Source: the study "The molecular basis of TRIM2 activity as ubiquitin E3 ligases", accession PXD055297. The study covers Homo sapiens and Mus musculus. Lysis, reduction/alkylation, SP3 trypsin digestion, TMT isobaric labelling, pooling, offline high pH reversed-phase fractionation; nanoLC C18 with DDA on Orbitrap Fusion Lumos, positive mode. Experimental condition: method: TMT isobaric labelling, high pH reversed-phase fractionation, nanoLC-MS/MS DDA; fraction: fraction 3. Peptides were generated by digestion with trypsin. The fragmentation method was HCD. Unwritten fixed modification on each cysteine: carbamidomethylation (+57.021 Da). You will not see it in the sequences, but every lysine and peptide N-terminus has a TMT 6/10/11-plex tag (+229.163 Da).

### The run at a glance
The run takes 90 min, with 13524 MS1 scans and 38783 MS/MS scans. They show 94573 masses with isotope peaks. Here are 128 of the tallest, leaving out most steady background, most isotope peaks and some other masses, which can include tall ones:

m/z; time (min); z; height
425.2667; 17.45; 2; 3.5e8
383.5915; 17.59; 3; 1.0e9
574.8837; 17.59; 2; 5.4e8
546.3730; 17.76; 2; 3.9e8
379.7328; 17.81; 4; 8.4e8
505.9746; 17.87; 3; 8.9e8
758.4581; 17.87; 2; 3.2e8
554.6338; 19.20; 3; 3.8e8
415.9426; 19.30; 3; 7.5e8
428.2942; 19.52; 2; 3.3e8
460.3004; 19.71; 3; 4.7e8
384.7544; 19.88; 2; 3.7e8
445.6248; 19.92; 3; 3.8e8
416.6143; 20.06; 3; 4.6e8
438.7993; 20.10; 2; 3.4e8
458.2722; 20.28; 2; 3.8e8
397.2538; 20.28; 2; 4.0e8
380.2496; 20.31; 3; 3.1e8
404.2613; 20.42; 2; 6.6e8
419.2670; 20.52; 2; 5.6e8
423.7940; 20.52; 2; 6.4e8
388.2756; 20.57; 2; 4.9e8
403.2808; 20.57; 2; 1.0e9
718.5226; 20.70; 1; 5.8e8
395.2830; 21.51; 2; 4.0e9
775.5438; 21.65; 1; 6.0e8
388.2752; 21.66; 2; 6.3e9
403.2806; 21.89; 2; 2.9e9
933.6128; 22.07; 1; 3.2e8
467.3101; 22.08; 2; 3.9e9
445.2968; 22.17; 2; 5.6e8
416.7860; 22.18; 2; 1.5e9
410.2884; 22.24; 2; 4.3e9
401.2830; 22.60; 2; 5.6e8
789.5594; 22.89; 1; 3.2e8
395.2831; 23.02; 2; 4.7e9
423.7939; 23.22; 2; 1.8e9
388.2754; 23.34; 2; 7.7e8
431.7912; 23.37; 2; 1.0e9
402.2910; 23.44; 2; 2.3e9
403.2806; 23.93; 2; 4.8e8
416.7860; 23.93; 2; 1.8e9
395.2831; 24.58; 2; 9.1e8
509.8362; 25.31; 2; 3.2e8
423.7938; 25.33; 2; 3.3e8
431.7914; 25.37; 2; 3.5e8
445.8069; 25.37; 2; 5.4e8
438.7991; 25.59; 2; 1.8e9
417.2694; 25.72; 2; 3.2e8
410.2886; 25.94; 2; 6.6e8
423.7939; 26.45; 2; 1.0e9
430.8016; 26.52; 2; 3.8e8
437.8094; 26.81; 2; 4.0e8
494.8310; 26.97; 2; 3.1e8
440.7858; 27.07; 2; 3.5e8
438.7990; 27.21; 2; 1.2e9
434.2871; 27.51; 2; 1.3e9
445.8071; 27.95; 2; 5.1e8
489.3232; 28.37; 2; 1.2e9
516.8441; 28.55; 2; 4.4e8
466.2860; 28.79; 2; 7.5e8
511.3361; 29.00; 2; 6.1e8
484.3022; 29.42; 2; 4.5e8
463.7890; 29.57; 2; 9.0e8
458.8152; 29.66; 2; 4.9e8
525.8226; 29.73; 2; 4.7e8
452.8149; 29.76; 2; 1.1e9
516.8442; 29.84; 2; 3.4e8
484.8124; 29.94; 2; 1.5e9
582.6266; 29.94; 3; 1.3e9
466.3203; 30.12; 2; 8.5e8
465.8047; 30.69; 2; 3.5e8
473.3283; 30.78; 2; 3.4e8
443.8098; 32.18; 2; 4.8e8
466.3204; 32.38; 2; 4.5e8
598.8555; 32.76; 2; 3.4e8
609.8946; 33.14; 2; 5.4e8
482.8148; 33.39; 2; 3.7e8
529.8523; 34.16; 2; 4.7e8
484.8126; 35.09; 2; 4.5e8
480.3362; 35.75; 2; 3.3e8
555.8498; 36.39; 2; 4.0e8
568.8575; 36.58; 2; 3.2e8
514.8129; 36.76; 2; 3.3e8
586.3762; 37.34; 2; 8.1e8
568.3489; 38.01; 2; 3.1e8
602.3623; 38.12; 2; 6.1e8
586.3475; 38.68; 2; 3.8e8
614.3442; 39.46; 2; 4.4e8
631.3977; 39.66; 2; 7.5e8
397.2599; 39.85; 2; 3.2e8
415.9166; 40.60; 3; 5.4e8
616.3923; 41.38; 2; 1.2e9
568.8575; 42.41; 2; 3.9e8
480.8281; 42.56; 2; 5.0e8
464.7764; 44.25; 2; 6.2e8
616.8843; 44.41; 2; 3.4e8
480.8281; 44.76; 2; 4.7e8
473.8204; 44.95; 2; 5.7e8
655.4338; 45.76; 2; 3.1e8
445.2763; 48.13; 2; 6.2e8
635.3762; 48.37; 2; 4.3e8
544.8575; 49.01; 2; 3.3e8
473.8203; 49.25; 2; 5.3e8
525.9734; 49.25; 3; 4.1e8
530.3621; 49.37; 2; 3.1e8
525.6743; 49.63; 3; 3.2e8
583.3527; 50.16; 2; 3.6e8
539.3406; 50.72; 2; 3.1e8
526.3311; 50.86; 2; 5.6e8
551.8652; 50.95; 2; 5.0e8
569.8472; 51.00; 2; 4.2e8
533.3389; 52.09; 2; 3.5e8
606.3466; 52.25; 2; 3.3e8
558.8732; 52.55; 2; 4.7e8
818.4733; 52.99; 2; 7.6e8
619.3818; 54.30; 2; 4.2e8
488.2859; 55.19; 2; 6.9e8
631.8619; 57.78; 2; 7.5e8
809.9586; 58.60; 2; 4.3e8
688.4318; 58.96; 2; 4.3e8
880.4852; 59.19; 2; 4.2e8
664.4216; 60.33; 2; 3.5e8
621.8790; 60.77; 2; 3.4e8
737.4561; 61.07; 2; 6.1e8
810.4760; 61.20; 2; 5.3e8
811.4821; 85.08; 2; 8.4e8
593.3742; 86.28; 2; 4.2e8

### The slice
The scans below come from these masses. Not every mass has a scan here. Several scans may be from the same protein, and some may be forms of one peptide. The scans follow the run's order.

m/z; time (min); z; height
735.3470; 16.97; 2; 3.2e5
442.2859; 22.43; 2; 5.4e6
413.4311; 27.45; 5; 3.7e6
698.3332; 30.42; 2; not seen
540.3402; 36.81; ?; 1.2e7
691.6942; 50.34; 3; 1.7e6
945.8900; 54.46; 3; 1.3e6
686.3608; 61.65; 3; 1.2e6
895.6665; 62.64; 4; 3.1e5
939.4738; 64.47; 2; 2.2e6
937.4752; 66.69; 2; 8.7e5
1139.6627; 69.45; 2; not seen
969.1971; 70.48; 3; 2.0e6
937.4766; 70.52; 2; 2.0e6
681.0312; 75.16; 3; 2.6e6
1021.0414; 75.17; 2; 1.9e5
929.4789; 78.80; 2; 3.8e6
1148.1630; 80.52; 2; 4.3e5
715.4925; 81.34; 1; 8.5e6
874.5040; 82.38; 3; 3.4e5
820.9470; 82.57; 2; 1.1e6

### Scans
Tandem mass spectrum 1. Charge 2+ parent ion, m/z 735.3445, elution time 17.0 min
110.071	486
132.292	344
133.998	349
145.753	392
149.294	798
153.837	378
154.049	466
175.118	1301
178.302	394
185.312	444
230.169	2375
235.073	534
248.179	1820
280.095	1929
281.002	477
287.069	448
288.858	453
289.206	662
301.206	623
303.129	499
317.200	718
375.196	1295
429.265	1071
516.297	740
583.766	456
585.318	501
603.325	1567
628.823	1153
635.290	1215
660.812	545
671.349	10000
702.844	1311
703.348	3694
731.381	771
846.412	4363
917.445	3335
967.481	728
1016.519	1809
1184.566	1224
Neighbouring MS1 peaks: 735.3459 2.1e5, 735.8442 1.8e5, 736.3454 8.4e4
Interpreted peaks:
* 280.095 = y2 +M[Oxidation]N
* 301.206 = b1 +A
* 429.265 = b2 +Q
* 516.297 = b3 +S
* 603.325 = b4 +S
* 731.381 = b5 +Q
* 846.412 = b6 +D
* 917.445 = b7 +A
* 1016.519 = b8 +V
* 303.129 = y3-CH4SO
* 585.318 = b4-H2O
* 230.169 = whole tag
Call: AQSSQDAVSSM[Oxidation]N (0.99)

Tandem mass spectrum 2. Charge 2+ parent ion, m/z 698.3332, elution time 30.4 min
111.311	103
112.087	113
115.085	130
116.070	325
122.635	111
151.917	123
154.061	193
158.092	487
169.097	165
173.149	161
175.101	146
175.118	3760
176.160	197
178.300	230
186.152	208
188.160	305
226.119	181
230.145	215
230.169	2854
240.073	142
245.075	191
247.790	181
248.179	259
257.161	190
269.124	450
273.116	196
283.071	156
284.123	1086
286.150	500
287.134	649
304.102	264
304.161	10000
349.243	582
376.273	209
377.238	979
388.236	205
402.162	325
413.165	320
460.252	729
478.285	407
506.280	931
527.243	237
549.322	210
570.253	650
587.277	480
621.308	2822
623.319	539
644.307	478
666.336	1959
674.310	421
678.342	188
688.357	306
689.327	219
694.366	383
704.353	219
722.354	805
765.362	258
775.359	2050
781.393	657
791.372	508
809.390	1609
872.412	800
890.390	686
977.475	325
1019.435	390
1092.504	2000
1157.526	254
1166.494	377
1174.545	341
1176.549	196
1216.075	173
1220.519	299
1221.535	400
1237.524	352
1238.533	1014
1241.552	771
Interpreted peaks:
* 175.118 = y1 +R
* 304.161 = y2 +E
* 587.277 = y5 +PAD
* 674.310 = y6 +S
* 775.359 = y7 +T
* 890.390 = y8 +D
* 1019.435 = y9 +E
* 377.238 = b1 +F
* 506.280 = b2 +E
* 621.308 = b3 +D
* 722.354 = b4 +T
* 809.390 = b5 +S
* 977.475 = b7 +PA
* 1092.504 = b8 +D
* 1221.535 = b9 +E
* 158.092 = y1-NH3
* 286.150 = y2-H2O
* 287.134 = y2-NH3
* 402.162 = y3-NH3
* 570.253 = y5-NH3
* 791.372 = b5-H2O
* 349.243 = a1
* 478.285 = a2
* 781.393 = a5
* 689.327 = parent-H2O²⁺
* 169.097 = int PA
* 245.075 = int ED
* 284.123 = int PAD
* 413.165 = int PADE
* 112.087 = imm R-NH3
* 230.169 = whole tag
Call: FEDTSPADER (0.99)

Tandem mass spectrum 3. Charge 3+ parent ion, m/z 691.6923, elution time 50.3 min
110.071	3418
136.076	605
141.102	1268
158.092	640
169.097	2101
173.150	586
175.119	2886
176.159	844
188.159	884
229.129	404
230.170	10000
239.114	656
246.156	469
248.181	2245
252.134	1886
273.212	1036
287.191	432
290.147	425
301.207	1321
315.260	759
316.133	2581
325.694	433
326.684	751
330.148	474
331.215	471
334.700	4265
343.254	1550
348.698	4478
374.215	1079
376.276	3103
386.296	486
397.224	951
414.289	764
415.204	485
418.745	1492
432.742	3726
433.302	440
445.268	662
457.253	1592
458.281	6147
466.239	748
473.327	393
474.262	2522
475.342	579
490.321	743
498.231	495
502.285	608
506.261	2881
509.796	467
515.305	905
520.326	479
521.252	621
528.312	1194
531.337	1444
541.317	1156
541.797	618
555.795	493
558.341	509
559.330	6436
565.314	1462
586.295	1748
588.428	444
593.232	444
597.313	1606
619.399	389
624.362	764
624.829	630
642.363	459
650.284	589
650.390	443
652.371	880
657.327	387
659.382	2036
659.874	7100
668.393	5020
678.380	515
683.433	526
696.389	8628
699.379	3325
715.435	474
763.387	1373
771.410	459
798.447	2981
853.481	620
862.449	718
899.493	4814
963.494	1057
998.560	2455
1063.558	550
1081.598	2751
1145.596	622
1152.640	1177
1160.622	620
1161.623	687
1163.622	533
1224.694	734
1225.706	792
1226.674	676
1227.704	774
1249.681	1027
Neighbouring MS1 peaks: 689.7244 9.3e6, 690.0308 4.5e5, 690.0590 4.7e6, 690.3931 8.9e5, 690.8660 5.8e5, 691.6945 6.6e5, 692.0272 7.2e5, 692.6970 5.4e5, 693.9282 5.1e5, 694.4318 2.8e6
Interpreted peaks:
* 175.119 = y1 +R
* 246.156 = y2 +A
* 374.215 = y4 +GA
* 521.252 = y5 +M[Oxidation]
* 862.449 = y8 +VLE
* 963.494 = y9 +T
* 343.254 = b1 +L
* 458.281 = b2 +D
* 559.330 = b3 +T
* 696.389 = b4 +H
* 348.698 = b4²⁺
* 397.224 = b5²⁺ +P
* 432.742 = b6²⁺ +A
* 506.261 = b7²⁺ +M[Oxidation]
* 555.795 = b8²⁺ +V
* 158.092 = y1-NH3
* 229.129 = y2-NH3
* 457.253 = y5-CH4SO
* 586.295 = y6-CH4SO
* 699.379 = y7-CH4SO
* 798.447 = y8-CH4SO
* 899.493 = y9-CH4SO
* 998.560 = y10-CH4SO
* 1145.596 = y11-CH4SO
* 541.317 = b3-H2O
* 678.380 = b4-H2O
* 597.313 = b9-H2O²⁺
* 315.260 = a1
* 531.337 = a3
* 668.393 = a4
* 316.133 = int PAM[Oxidation]
* 415.204 = int PAM[Oxidation]V
* 110.071 = imm H
* 230.170 = whole tag
Call: LDTHPAM[Oxidation]VTVLEM[Oxidation]GAAR (0.99)

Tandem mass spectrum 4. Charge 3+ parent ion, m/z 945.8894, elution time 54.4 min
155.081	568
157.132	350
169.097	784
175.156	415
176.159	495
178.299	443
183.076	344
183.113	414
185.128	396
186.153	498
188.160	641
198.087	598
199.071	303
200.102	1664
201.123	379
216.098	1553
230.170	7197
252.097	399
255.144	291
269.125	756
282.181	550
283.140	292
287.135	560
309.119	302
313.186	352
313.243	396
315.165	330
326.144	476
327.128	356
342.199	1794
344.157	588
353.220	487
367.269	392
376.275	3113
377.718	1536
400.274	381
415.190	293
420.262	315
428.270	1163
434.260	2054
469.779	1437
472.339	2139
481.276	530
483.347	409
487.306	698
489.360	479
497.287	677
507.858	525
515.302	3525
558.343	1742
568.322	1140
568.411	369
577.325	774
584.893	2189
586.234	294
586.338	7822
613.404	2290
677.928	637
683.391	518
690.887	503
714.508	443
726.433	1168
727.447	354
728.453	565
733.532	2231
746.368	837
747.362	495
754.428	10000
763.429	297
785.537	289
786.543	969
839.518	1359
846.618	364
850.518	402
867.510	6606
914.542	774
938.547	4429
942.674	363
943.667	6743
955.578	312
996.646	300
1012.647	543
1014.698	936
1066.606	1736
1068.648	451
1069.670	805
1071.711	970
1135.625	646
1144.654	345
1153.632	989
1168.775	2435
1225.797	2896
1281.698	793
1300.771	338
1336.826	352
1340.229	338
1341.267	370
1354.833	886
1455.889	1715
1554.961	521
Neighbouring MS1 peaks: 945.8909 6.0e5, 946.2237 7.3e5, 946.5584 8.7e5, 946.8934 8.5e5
Interpreted peaks:
* 376.275 = y1 +K
* 733.532 = y2 +K
* 367.269 = y2²⁺
* 846.618 = y3 +I
* 943.667 = y4 +P
* 472.339 = y4²⁺
* 1014.698 = y5 +A
* 507.858 = y5²⁺
* 1168.775 = y7 +PG
* 584.893 = y7²⁺
* 1225.797 = y8 +G
* 613.404 = y8²⁺
* 1354.833 = y9 +E
* 677.928 = y9²⁺
* 1455.889 = y10 +T
* 728.453 = y10²⁺
* 1554.961 = y11 +V
* 428.270 = b2 +PT
* 515.302 = b3 +S
* 586.338 = b4 +A
* 683.391 = b5 +P
* 754.428 = b6 +A
* 867.510 = b7 +I
* 938.547 = b8 +A
* 1066.606 = b9 +Q
* 1153.632 = b10 +S
* 1281.698 = b11 +Q
* 1336.826 = y9-H2O
* 497.287 = b3-H2O
* 568.322 = b4-H2O
* 1135.625 = b10-H2O
* 400.274 = a2
* 487.306 = a3
* 558.343 = a4
* 726.433 = a6
* 839.518 = a7
* 155.081 = int GP
* 157.132 = int AI-CO
* 169.097 = int AP
* 183.113 = int VT-H2O
* 185.128 = int AI
* 198.087 = int QS-H2O
* 200.102 = int AQ
* 201.123 = int VT
* 216.098 = int QS
* 269.125 = int AQS-H2O
* 282.181 = int PAI
* 283.140 = int GPGA
* 287.135 = int AQS
* 313.186 = int IAQ
* 315.165 = int SQV
* 326.144 = int QSQ-H2O
* 344.157 = int QSQ
* 353.220 = int APAI
* 415.190 = int AQSQ
* 481.276 = int PAIAQ
* 230.170 = whole tag
Call: PTSAPAIAQSQVTEGPGAPIKK (0.99)

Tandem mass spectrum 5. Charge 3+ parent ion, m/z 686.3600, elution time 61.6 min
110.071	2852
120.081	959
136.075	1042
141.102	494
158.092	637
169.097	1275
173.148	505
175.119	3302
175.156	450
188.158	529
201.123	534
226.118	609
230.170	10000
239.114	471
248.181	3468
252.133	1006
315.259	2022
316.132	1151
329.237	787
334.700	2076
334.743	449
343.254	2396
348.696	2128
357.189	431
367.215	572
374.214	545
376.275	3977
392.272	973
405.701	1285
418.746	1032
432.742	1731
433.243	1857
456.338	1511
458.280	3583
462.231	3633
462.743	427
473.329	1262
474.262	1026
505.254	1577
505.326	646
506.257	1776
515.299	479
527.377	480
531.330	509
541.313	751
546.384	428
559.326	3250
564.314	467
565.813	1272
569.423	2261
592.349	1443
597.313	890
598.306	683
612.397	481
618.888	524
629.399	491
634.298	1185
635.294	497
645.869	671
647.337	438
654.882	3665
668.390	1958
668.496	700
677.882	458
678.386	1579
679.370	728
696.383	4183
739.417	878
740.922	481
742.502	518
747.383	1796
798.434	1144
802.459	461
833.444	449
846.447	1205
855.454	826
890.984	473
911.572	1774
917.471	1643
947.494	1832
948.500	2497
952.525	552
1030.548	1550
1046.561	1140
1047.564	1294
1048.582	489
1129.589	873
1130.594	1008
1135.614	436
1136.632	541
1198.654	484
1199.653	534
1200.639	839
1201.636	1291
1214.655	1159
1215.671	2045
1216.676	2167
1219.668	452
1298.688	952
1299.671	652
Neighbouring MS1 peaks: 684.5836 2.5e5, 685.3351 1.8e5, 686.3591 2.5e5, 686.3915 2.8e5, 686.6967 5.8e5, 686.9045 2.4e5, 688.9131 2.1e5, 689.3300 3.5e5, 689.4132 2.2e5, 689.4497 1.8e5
Compared with scan 3, this peptide measures about 16.00 Da lighter. Shared peaks include scan 3's b2, b3, b4, b4²⁺, b6²⁺, b7²⁺, y1 and y4. Moved by the same mass: scan 3's y5 to 505.254, y8 to 846.447, y9 to 947.494.
Interpreted peaks:
* 175.119 = y1 +R
* 374.214 = y4 +GAA
* 505.254 = y5 +M
* 634.298 = y6 +E
* 747.383 = y7 +L
* 846.447 = y8 +V
* 947.494 = y9 +T
* 1046.561 = y10 +V
* 597.313 = y11²⁺ +M[Oxidation]
* 343.254 = b1 +L
* 458.280 = b2 +D
* 559.326 = b3 +T
* 696.383 = b4 +H
* 348.696 = b4²⁺
* 432.742 = b6²⁺ +PA
* 506.257 = b7²⁺ +M[Oxidation]
* 158.092 = y1-NH3
* 357.189 = y4-NH3
* 1200.639 = y12-CH4SO
* 541.313 = b3-H2O
* 678.386 = b4-H2O
* 833.444 = b13-H2O²⁺
* 315.259 = a1
* 531.330 = a3
* 668.390 = a4
* 316.132 = int PAM[Oxidation]
* 110.071 = imm H
* 230.170 = whole tag
* 433.243 = b6²⁺ iso1
* 1047.564 = y10 iso1
Call: LDTHPAM[Oxidation]VTVLEMGAAR (0.99)
Probable co-eluting peptide: LLIVQDASER (2+, m/z 686.90): b2 456.338, y4 462.231, b3 569.423, b6 911.572, y8 917.471, y9 1030.548

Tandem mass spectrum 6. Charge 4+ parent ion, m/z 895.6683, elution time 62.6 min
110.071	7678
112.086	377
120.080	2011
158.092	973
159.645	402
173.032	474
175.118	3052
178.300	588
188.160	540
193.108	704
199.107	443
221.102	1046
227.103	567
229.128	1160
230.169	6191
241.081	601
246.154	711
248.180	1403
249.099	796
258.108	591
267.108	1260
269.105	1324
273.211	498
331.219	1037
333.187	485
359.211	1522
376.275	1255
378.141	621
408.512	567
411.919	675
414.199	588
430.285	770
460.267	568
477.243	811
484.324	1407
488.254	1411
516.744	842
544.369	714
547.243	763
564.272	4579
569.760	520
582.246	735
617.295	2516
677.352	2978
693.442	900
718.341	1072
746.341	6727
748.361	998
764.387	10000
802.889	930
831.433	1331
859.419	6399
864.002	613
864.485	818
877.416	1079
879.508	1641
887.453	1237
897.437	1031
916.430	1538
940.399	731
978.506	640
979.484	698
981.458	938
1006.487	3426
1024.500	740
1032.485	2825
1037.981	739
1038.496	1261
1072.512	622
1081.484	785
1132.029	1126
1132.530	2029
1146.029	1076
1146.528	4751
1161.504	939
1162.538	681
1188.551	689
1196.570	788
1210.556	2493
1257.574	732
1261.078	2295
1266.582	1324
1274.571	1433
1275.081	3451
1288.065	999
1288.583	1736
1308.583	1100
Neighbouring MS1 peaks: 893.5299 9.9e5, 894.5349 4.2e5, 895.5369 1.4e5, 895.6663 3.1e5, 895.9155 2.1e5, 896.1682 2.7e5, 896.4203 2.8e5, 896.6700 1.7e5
Interpreted peaks:
* 175.118 = y1 +R
* 246.154 = y2 +A
* 333.187 = y3 +S
* 477.243 = y5 +GS
* 564.272 = y6 +S
* 677.352 = y7 +I
* 764.387 = y8 +S
* 1032.485 = y10 +HM
* 516.744 = y10²⁺
* 359.211 = b1 +E
* 488.254 = b2 +E
* 617.295 = b3 +E
* 746.341 = b4 +E
* 859.419 = b5 +L
* 1006.487 = b6 +F
* 802.889 = b11²⁺
* 981.458 = b14²⁺ +PEM
* 1037.981 = b15²⁺ +L
* 1146.029 = b17²⁺ +SE
* 1274.571 = b19²⁺ +QE
* 158.092 = y1-NH3
* 229.128 = y2-NH3
* 547.243 = y6-NH3
* 877.416 = y9-H2O
* 1072.512 = b16-H2O²⁺
* 331.219 = a1
* 718.341 = a4
* 199.107 = int PE-CO
* 227.103 = int PE
* 249.099 = int EH-H2O
* 258.108 = int EQ
* 267.108 = int EH
* 269.105 = int HM
* 110.071 = imm H
* 112.086 = imm R-NH3
* 120.080 = imm F
* 230.169 = whole tag
* 1275.081 = b19²⁺ iso1
Call: EEEELFPESERPEMLSEQEHMSISGSSAR (0.99)

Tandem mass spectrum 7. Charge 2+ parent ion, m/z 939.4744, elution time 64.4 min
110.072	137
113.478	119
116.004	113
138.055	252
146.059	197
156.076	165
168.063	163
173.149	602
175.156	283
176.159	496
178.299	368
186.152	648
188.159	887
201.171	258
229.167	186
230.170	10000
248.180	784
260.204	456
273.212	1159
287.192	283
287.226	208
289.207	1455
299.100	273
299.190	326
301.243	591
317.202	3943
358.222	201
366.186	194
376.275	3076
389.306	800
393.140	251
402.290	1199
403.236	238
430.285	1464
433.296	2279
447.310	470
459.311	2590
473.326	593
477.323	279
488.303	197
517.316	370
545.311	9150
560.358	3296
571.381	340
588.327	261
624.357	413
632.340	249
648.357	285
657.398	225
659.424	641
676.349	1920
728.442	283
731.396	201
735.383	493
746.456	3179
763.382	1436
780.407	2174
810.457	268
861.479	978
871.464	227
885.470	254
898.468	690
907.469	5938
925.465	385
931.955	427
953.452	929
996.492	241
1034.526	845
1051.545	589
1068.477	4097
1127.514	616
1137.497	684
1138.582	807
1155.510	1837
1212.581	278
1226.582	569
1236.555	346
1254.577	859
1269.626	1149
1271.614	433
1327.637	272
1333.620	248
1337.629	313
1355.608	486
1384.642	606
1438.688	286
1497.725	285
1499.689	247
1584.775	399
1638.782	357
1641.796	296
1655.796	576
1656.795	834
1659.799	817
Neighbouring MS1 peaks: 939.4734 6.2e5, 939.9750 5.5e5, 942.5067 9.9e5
Interpreted peaks:
* 376.275 = y1 +K
* 624.357 = y3 +TM[Oxidation]
* 810.457 = y5 +SV
* 925.465 = y6 +D
* 1333.620 = y9 +MSW[Trp->Kynurenin]
* 317.202 = b1 +S
* 430.285 = b2 +I
* 545.311 = b3 +D
* 676.349 = b4 +M
* 763.382 = b5 +S
* 953.452 = b6 +W[Trp->Kynurenin]
* 1068.477 = b7 +D
* 1155.510 = b8 +S
* 1254.577 = b9 +V
* 1355.608 = b10 +T
* 459.311 = y2-CH4SO
* 560.358 = y3-CH4SO
* 659.424 = y4-CH4SO
* 746.456 = y5-CH4SO
* 861.479 = y6-CH4SO
* 907.469 = y6-H2O
* 1138.582 = y8-CH4SO
* 1269.626 = y9-CH4SO
* 1137.497 = b8-H2O
* 1236.555 = b9-H2O
* 1337.629 = b10-H2O
* 289.207 = a1
* 402.290 = a2
* 517.316 = a3
* 648.357 = a4
* 735.383 = a5
* 1127.514 = a8
* 1226.582 = a9
* 1327.637 = a10
* 393.140 = int SW[Trp->Kynurenin]D
* 230.170 = whole tag
Call: SIDMSW[Trp->Kynurenin]DSVTM[Oxidation]K (0.90)

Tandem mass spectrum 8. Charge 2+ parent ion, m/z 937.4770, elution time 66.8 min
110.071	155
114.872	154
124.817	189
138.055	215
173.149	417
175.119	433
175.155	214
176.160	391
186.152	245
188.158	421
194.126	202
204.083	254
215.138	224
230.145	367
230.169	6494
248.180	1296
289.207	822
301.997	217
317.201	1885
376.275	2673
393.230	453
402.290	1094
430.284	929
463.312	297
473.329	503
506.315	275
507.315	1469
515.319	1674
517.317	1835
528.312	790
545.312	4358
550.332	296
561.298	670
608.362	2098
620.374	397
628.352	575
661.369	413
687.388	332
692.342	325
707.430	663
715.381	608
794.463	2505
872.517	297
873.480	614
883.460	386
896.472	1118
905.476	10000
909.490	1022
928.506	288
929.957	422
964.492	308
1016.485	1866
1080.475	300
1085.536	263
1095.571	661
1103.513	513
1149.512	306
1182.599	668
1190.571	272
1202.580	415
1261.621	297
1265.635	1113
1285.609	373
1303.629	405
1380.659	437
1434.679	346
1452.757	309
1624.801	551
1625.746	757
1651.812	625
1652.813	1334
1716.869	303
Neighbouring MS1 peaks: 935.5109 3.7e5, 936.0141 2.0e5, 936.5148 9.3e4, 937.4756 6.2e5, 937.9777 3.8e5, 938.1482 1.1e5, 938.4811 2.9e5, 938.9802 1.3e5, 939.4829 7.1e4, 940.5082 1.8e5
Relative to scan 7, this peptide measures about 3.99 Da lighter. Recurring here: that scan's b1, b2, b3 and y1.
Interpreted peaks:
* 376.275 = y1 +K
* 507.315 = y2 +M
* 608.362 = y3 +T
* 707.430 = y4 +V
* 794.463 = y5 +S
* 909.490 = y6 +D
* 1095.571 = y7 +W
* 1182.599 = y8 +S
* 317.201 = b1 +S
* 430.284 = b2 +I
* 545.312 = b3 +D
* 692.342 = b4 +M[Oxidation]
* 1080.475 = b7 +SWD
* 1265.635 = y9-CH4SO
* 1380.659 = y10-CH4SO
* 628.352 = b4-CH4SO
* 715.381 = b5-CH4SO
* 1016.485 = b7-CH4SO
* 1103.513 = b8-CH4SO
* 1149.512 = b8-H2O
* 1202.580 = b9-CH4SO
* 1303.629 = b10-CH4SO
* 1434.679 = b11-CH4SO
* 289.207 = a1
* 402.290 = a2
* 517.317 = a3
* 905.476 = parent-CH4SO²⁺
* 230.169 = whole tag
Call: SIDM[Oxidation]SWDSVTMK (0.99)

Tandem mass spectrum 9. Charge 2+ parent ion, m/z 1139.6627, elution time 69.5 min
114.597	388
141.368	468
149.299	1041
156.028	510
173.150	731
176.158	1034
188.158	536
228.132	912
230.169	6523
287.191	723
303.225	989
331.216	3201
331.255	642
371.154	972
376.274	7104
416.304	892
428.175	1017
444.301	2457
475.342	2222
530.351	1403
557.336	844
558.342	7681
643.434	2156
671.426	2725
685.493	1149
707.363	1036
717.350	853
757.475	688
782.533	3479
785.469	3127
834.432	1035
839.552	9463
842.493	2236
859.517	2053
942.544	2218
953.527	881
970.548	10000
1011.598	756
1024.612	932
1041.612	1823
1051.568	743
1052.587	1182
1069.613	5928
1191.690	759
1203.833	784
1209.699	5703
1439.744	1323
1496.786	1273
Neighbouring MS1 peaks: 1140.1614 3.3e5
Interpreted peaks:
* 376.274 = y1 +K
* 475.342 = y2 +V
* 782.533 = y5 +PPL
* 839.552 = y6 +G
* 1011.598 = y8 +GD
* 1209.699 = y10 +PT
* 331.216 = b1 +T
* 444.301 = b2 +L
* 558.342 = b3 +N
* 671.426 = b4 +I
* 785.469 = b5 +N
* 842.493 = b6 +G
* 970.548 = b7 +Q
* 1069.613 = b8 +V
* 1496.786 = b13
* 1191.690 = y10-H2O
* 953.527 = b7-NH3
* 1052.587 = b8-NH3
* 303.225 = a1
* 416.304 = a2
* 530.351 = a3
* 643.434 = a4
* 757.475 = a5
* 228.132 = int LN
* 371.154 = int PTGD
* 428.175 = int PTGDG
* 230.169 = whole tag
Call: TLNINGQVPTGDGPPLVK (0.99)

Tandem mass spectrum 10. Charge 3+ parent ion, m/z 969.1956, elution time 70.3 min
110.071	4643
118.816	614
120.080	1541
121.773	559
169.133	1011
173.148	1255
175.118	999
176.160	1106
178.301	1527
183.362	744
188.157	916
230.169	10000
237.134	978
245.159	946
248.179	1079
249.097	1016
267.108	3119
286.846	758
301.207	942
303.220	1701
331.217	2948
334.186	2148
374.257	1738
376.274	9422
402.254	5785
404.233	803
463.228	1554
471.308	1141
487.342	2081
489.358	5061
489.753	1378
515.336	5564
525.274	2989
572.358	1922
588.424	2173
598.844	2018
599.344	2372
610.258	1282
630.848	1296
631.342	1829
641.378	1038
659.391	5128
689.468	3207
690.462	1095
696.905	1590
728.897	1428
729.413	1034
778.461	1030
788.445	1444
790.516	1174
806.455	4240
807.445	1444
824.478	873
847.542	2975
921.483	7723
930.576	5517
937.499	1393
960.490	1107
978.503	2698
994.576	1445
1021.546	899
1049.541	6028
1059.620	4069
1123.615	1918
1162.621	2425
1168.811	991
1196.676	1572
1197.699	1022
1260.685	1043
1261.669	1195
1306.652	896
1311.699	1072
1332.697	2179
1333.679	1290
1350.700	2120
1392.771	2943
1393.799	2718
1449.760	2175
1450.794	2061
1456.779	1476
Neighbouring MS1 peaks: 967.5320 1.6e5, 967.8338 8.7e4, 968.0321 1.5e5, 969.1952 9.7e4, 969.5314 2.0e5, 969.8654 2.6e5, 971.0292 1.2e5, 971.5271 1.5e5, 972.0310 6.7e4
Interpreted peaks:
* 376.274 = y1 +K
* 489.358 = y2 +I
* 588.424 = y3 +V
* 689.468 = y4 +T
* 790.516 = y5 +T
* 847.542 = y6 +G
* 994.576 = y7 +M[Oxidation]
* 1123.615 = y8 +E
* 1260.685 = y9 +H
* 630.848 = y9²⁺
* 1456.779 = y11 +PV
* 728.897 = y11²⁺
* 331.217 = b1 +T
* 402.254 = b2 +A
* 515.336 = b3 +I
* 572.358 = b4 +G
* 659.391 = b5 +S
* 806.455 = b6 +F
* 921.483 = b7 +N[Deamidated]
* 978.503 = b8 +G
* 1049.541 = b9 +A
* 1162.621 = b10 +L
* 1350.700 = b12 +ST
* 1449.760 = b13 +V
* 930.576 = y7-CH4SO
* 1059.620 = y8-CH4SO
* 1196.676 = y9-CH4SO
* 598.844 = y9-CH4SO²⁺
* 696.905 = y11-CH4SO²⁺
* 641.378 = b5-H2O
* 788.445 = b6-H2O
* 960.490 = b8-H2O
* 1332.697 = b12-H2O
* 1333.679 = b12-NH3
* 303.220 = a1
* 374.257 = a2
* 487.342 = a3
* 778.461 = a6
* 1021.546 = a9
* 237.134 = int VH
* 249.097 = int HE-H2O
* 267.108 = int HE
* 334.186 = int PVH
* 463.228 = int PVHE
* 610.258 = int PVHEM[Oxidation]
* 110.071 = imm H
* 120.080 = imm F
* 230.169 = whole tag
* 599.344 = y9-CH4SO²⁺ iso1
Call: TAIGSFN[Deamidated]GALSTVPVHEM[Oxidation]GTTVIK (0.99)

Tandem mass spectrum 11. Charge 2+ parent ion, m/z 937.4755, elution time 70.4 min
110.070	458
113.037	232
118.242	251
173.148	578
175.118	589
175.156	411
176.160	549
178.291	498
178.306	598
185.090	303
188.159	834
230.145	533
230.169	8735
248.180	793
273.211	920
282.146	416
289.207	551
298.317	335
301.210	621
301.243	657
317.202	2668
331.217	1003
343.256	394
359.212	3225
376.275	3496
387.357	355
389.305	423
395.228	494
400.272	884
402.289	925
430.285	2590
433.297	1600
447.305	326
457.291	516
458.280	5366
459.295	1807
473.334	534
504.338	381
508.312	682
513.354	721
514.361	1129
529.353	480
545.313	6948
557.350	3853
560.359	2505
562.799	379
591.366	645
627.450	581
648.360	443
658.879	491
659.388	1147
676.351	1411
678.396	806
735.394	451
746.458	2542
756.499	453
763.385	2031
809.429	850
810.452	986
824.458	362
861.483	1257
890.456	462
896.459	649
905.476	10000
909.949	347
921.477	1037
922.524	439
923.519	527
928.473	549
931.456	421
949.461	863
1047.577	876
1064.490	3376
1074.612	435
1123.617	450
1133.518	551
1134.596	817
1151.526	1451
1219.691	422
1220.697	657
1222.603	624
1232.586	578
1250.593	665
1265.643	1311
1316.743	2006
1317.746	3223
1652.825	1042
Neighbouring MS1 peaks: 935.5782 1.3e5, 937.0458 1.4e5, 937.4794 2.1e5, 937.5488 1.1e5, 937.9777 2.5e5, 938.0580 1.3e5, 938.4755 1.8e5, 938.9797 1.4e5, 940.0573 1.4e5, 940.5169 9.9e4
Same precursor as scan 8, but 4 min later. A modification may sit on another residue here, which would move the fragments between the two sites. The peaks in common include that scan's b1, b2, b3 and y1.
Interpreted peaks:
* 376.275 = y1 +K
* 810.452 = y5
* 317.202 = b1 +S
* 430.285 = b2 +I
* 545.313 = b3 +D
* 676.351 = b4 +M
* 763.385 = b5 +S
* 949.461 = b6 +W
* 1064.490 = b7 +D
* 1151.526 = b8 +S
* 1250.593 = b9 +V
* 560.359 = y3-CH4SO
* 746.458 = y5-CH4SO
* 861.483 = y6-CH4SO
* 1134.596 = y8-CH4SO
* 1265.643 = y9-CH4SO
* 931.456 = b6-H2O
* 1133.518 = b8-H2O
* 1232.586 = b9-H2O
* 289.207 = a1
* 402.289 = a2
* 648.360 = a4
* 735.394 = a5
* 1222.603 = a9
* 905.476 = parent-CH4SO²⁺
* 928.473 = parent-H2O²⁺
* 230.169 = whole tag
Call: SIDMSWDSVTM[Oxidation]K (0.99)
Probable co-eluting peptide: EVVPPSIIMSSQK (2+, m/z 937.05): b2 458.280, b3 557.350, y3 591.366, y4 678.396, y6 922.524, y9 1219.691, y10 1316.743

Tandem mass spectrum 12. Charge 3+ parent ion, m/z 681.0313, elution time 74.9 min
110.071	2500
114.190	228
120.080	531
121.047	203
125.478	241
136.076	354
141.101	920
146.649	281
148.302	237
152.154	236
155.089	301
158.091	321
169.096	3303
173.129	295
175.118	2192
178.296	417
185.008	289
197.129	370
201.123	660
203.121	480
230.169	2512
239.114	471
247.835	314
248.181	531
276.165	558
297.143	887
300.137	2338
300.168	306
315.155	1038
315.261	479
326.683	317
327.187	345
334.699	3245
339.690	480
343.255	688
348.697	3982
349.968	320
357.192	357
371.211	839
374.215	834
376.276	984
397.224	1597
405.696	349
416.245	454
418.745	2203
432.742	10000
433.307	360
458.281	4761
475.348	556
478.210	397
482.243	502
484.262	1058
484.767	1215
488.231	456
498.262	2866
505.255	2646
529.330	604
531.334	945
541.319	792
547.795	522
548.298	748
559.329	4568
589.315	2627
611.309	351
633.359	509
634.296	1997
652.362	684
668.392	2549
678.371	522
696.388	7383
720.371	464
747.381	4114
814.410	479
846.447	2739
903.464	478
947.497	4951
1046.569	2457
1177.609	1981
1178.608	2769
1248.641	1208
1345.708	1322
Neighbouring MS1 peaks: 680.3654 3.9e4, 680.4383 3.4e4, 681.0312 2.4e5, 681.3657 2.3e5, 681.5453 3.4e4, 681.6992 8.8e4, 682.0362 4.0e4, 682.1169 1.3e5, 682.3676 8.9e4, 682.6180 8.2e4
Against scan 5, this peptide measures about 15.99 Da lighter. The peaks in common include scan 5's y1, y4, y5, y6, y7, y8, y9 and y10. Moved by the same mass, divided by the ion's charge: that scan's b7²⁺ to 498.262.
Interpreted peaks:
* 175.118 = y1 +R
* 374.215 = y4 +GAA
* 505.255 = y5 +M
* 634.296 = y6 +E
* 747.381 = y7 +L
* 846.447 = y8 +V
* 947.497 = y9 +T
* 1046.569 = y10 +V
* 1177.609 = y11 +M
* 1248.641 = y12 +A
* 343.255 = b1 +L
* 458.281 = b2 +D
* 559.329 = b3 +T
* 696.388 = b4 +H
* 348.697 = b4²⁺
* 397.224 = b5²⁺ +P
* 432.742 = b6²⁺ +A
* 498.262 = b7²⁺ +M
* 547.795 = b8²⁺ +V
* 158.091 = y1-NH3
* 300.168 = y3-NH3
* 488.231 = y5-NH3
* 541.319 = b3-H2O
* 678.371 = b4-H2O
* 339.690 = b4-H2O²⁺
* 315.261 = a1
* 531.334 = a3
* 668.392 = a4
* 141.101 = int PA-CO
* 169.096 = int PA
* 173.129 = int VT-CO
* 201.123 = int VT
* 239.114 = int TH
* 300.137 = int PAM
* 110.071 = imm H
* 230.169 = whole tag
* 1178.608 = y11 iso1
Call: LDTHPAMVTVLEMGAAR (0.99)

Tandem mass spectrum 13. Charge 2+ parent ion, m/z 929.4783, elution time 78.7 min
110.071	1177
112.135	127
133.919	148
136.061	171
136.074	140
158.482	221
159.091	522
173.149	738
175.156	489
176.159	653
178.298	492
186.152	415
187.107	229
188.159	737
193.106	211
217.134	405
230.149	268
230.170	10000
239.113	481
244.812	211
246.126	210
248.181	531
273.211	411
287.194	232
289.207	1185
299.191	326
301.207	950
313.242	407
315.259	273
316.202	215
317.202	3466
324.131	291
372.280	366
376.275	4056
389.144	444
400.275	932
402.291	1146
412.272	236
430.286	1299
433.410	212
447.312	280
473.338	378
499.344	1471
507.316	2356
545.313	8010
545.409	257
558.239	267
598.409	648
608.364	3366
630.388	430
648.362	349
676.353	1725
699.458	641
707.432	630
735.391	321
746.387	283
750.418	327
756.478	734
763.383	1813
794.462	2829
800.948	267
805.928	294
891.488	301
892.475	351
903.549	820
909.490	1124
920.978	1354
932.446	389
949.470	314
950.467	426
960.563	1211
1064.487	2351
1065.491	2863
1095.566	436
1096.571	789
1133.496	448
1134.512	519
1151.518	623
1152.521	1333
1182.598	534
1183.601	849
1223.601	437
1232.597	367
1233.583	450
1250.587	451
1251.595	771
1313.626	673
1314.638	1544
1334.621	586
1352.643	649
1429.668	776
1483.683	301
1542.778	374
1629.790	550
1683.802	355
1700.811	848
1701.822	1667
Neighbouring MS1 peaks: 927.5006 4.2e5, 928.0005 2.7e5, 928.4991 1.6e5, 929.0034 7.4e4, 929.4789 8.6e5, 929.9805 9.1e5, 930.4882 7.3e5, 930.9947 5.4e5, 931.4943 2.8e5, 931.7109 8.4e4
Compared with scan 11, the neutral mass is about 15.99 Da lighter. Recurring here: scan 11's b3, b4, b5, b6, b7, b8, b9 and y1. Moved by the same mass: that scan's y5 to 794.462.
Interpreted peaks:
* 376.275 = y1 +K
* 507.316 = y2 +M
* 608.364 = y3 +T
* 707.432 = y4 +V
* 794.462 = y5 +S
* 909.490 = y6 +D
* 1095.566 = y7 +W
* 1182.598 = y8 +S
* 317.202 = b1 +S
* 430.286 = b2 +I
* 545.313 = b3 +D
* 676.353 = b4 +M
* 763.383 = b5 +S
* 949.470 = b6 +W
* 1064.487 = b7 +D
* 1151.518 = b8 +S
* 1250.587 = b9 +V
* 891.488 = y6-H2O
* 412.272 = b2-H2O
* 289.207 = a1
* 402.291 = a2
* 648.362 = a4
* 735.391 = a5
* 187.107 = int SV
* 389.144 = int SWD
* 159.091 = imm W
* 230.170 = whole tag
* 1065.491 = b7 iso1
Call: SIDMSWDSVTMK (0.99)

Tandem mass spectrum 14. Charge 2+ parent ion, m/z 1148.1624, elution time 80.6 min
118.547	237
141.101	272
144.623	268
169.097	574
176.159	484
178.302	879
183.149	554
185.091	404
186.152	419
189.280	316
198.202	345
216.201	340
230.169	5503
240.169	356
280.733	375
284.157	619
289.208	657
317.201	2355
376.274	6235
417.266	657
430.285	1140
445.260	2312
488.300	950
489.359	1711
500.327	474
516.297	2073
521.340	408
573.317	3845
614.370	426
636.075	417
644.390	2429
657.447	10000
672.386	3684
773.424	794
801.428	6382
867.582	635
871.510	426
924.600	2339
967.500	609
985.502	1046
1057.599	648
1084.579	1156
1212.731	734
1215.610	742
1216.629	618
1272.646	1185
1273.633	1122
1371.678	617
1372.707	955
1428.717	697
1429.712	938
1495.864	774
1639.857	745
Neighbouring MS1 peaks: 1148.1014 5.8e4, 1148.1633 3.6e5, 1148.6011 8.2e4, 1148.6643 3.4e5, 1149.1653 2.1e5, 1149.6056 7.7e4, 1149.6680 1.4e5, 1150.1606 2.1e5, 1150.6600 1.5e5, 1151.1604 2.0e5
Interpreted peaks:
* 376.274 = y1 +K
* 489.359 = y2 +I
* 657.447 = y4 +PA
* 867.582 = y6 +PI
* 924.600 = y7 +G
* 317.201 = b1 +S
* 445.260 = b2 +Q
* 516.297 = b3 +A
* 573.317 = b4 +G
* 672.386 = b5 +V
* 801.428 = b6 +E
* 985.502 = b8 +PS
* 1084.579 = b9 +V
* 1215.610 = b10 +M
* 1272.646 = b11 +G
* 1428.717 = b13 +VG
* 967.500 = b8-H2O
* 289.208 = a1
* 417.266 = a2
* 488.300 = a3
* 644.390 = a5
* 141.101 = int PA-CO
* 169.097 = int PA
* 185.091 = int PS
* 284.157 = int PSV
* 230.169 = whole tag
* 1429.712 = b13 iso1
Call: SQAGVEPSVMGVGPIPAIK (0.99)

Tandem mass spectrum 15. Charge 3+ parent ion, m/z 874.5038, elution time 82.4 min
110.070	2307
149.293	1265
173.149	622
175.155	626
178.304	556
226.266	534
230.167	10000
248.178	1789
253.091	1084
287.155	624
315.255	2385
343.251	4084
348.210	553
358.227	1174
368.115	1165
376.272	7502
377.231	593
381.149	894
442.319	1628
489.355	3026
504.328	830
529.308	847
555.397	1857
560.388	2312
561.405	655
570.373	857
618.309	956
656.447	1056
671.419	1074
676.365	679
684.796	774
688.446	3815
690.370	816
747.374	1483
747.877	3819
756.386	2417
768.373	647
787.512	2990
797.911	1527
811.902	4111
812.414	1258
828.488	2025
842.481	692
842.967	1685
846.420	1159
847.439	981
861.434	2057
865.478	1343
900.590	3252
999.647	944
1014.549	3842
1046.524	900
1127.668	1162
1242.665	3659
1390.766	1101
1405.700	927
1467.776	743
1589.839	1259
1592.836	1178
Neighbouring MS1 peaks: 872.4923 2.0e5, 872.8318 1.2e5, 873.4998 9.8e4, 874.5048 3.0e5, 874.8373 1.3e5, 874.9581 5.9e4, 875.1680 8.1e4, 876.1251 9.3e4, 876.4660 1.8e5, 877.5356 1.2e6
Interpreted peaks:
* 376.272 = y1 +K
* 489.355 = y2 +I
* 560.388 = y3 +A
* 688.446 = y4 +Q
* 787.512 = y5 +V
* 900.590 = y6 +L
* 999.647 = y7 +V
* 343.251 = b1 +I
* 442.319 = b2 +V
* 555.397 = b3 +I
* 656.447 = b4 +T
* 828.488 = b6 +GD
* 1014.549 = b8 +AD
* 1242.665 = b10 +ID
* 690.370 = b11²⁺ +H
* 747.877 = b12²⁺ +D
* 811.902 = b13²⁺ +Q
* 861.434 = b14²⁺ +V
* 671.419 = y4-NH3
* 315.255 = a1
* 253.091 = int DH
* 368.115 = int DHD
* 381.149 = int HDQ
* 110.070 = imm H
* 230.167 = whole tag
Call: IVITGDADIDHDQVLVQAIK (0.99)

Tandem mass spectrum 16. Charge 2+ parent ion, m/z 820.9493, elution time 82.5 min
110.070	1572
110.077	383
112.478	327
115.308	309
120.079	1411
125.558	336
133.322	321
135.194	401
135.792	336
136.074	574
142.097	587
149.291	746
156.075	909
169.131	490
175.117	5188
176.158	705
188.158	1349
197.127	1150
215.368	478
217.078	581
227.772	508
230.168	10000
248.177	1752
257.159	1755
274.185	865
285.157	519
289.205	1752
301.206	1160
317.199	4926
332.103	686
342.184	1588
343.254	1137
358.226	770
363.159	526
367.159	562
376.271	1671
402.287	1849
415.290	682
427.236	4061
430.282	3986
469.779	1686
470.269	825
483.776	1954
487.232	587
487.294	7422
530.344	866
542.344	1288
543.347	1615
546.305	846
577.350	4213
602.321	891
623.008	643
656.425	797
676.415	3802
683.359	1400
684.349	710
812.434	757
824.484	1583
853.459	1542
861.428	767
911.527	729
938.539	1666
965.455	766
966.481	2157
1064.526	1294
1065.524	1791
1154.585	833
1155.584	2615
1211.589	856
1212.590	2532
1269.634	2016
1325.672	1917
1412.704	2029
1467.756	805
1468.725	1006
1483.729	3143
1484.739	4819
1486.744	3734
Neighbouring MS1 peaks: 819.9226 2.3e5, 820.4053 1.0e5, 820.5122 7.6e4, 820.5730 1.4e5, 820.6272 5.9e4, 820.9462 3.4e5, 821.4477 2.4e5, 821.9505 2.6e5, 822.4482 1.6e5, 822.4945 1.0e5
Interpreted peaks:
* 175.117 = y1 +R
* 274.185 = y2 +V
* 487.294 = y4 +NV
* 602.321 = y5 +D
* 965.455 = y8 +FSE
* 1064.526 = y9 +V
* 1211.589 = y10 +F
* 317.199 = b1 +S
* 430.282 = b2 +L
* 577.350 = b3 +F
* 676.415 = b4 +V
* 1154.585 = b8
* 257.159 = y2-NH3
* 470.269 = y4-NH3
* 289.205 = a1
* 402.287 = a2
* 332.103 = int SED
* 120.079 = imm F
* 230.168 = whole tag
Call: SLFVFSEDNVVR (0.99)

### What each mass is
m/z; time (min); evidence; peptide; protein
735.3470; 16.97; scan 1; AQSSQDAVSSM[Oxidation]N; Puf60
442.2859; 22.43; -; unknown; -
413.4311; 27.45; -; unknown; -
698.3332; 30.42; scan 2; FEDTSPADER; Trap1
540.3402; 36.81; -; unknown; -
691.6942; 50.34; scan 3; LDTHPAM[Oxidation]VTVLEM[Oxidation]GAAR; Trap1
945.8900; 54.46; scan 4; PTSAPAIAQSQVTEGPGAPIKK; Epb41
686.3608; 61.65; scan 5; LDTHPAM[Oxidation]VTVLEMGAAR; Trap1
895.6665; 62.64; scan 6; EEEELFPESERPEMLSEQEHMSISGSSAR; Puf60
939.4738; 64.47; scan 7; SIDMSW[Trp->Kynurenin]DSVTM[Oxidation]K; Puf60
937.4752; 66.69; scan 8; SIDM[Oxidation]SWDSVTMK; Puf60
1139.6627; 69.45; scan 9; TLNINGQVPTGDGPPLVK; Epb41
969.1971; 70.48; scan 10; TAIGSFN[Deamidated]GALSTVPVHEM[Oxidation]GTTVIK; Acat2
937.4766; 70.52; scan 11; SIDMSWDSVTM[Oxidation]K; Puf60
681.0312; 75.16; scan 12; LDTHPAMVTVLEMGAAR; Trap1
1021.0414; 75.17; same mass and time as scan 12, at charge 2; LDTHPAMVTVLEMGAAR; Trap1
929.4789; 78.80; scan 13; SIDMSWDSVTMK; Puf60
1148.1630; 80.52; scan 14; SQAGVEPSVMGVGPIPAIK; Acat2
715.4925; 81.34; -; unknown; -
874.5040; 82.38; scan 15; IVITGDADIDHDQVLVQAIK; Epb41
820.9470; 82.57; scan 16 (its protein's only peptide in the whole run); SLFVFSEDNVVR; Cacna1b (rests on one peptide)

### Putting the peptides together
- Scans 1, 6, 7, 8, 11 and 13: 3 peptides of Poly(U)-binding-splicing factor PUF60 (Puf60, Q3UEB3). These scans cover residues 162-173, 282-293 and 425-453 of its 564 residues.
- Scans 2, 3, 5 and 12: 2 peptides of Heat shock protein 75 kDa, mitochondrial (Trap1, Q9CQN1). These scans cover residues 566-575 and 605-621 of its 706 residues.
- Scans 4, 9 and 15: 3 peptides of Protein 4.1 (Epb41, P48193). These scans cover residues 559-580, 710-727 and 814-833 of its 858 residues.
- Scans 10 and 14: 2 peptides of Acetyl-CoA acetyltransferase, cytosolic (Acat2, Q8CAY6). These scans cover residues 16-39 and 284-302 of its 397 residues.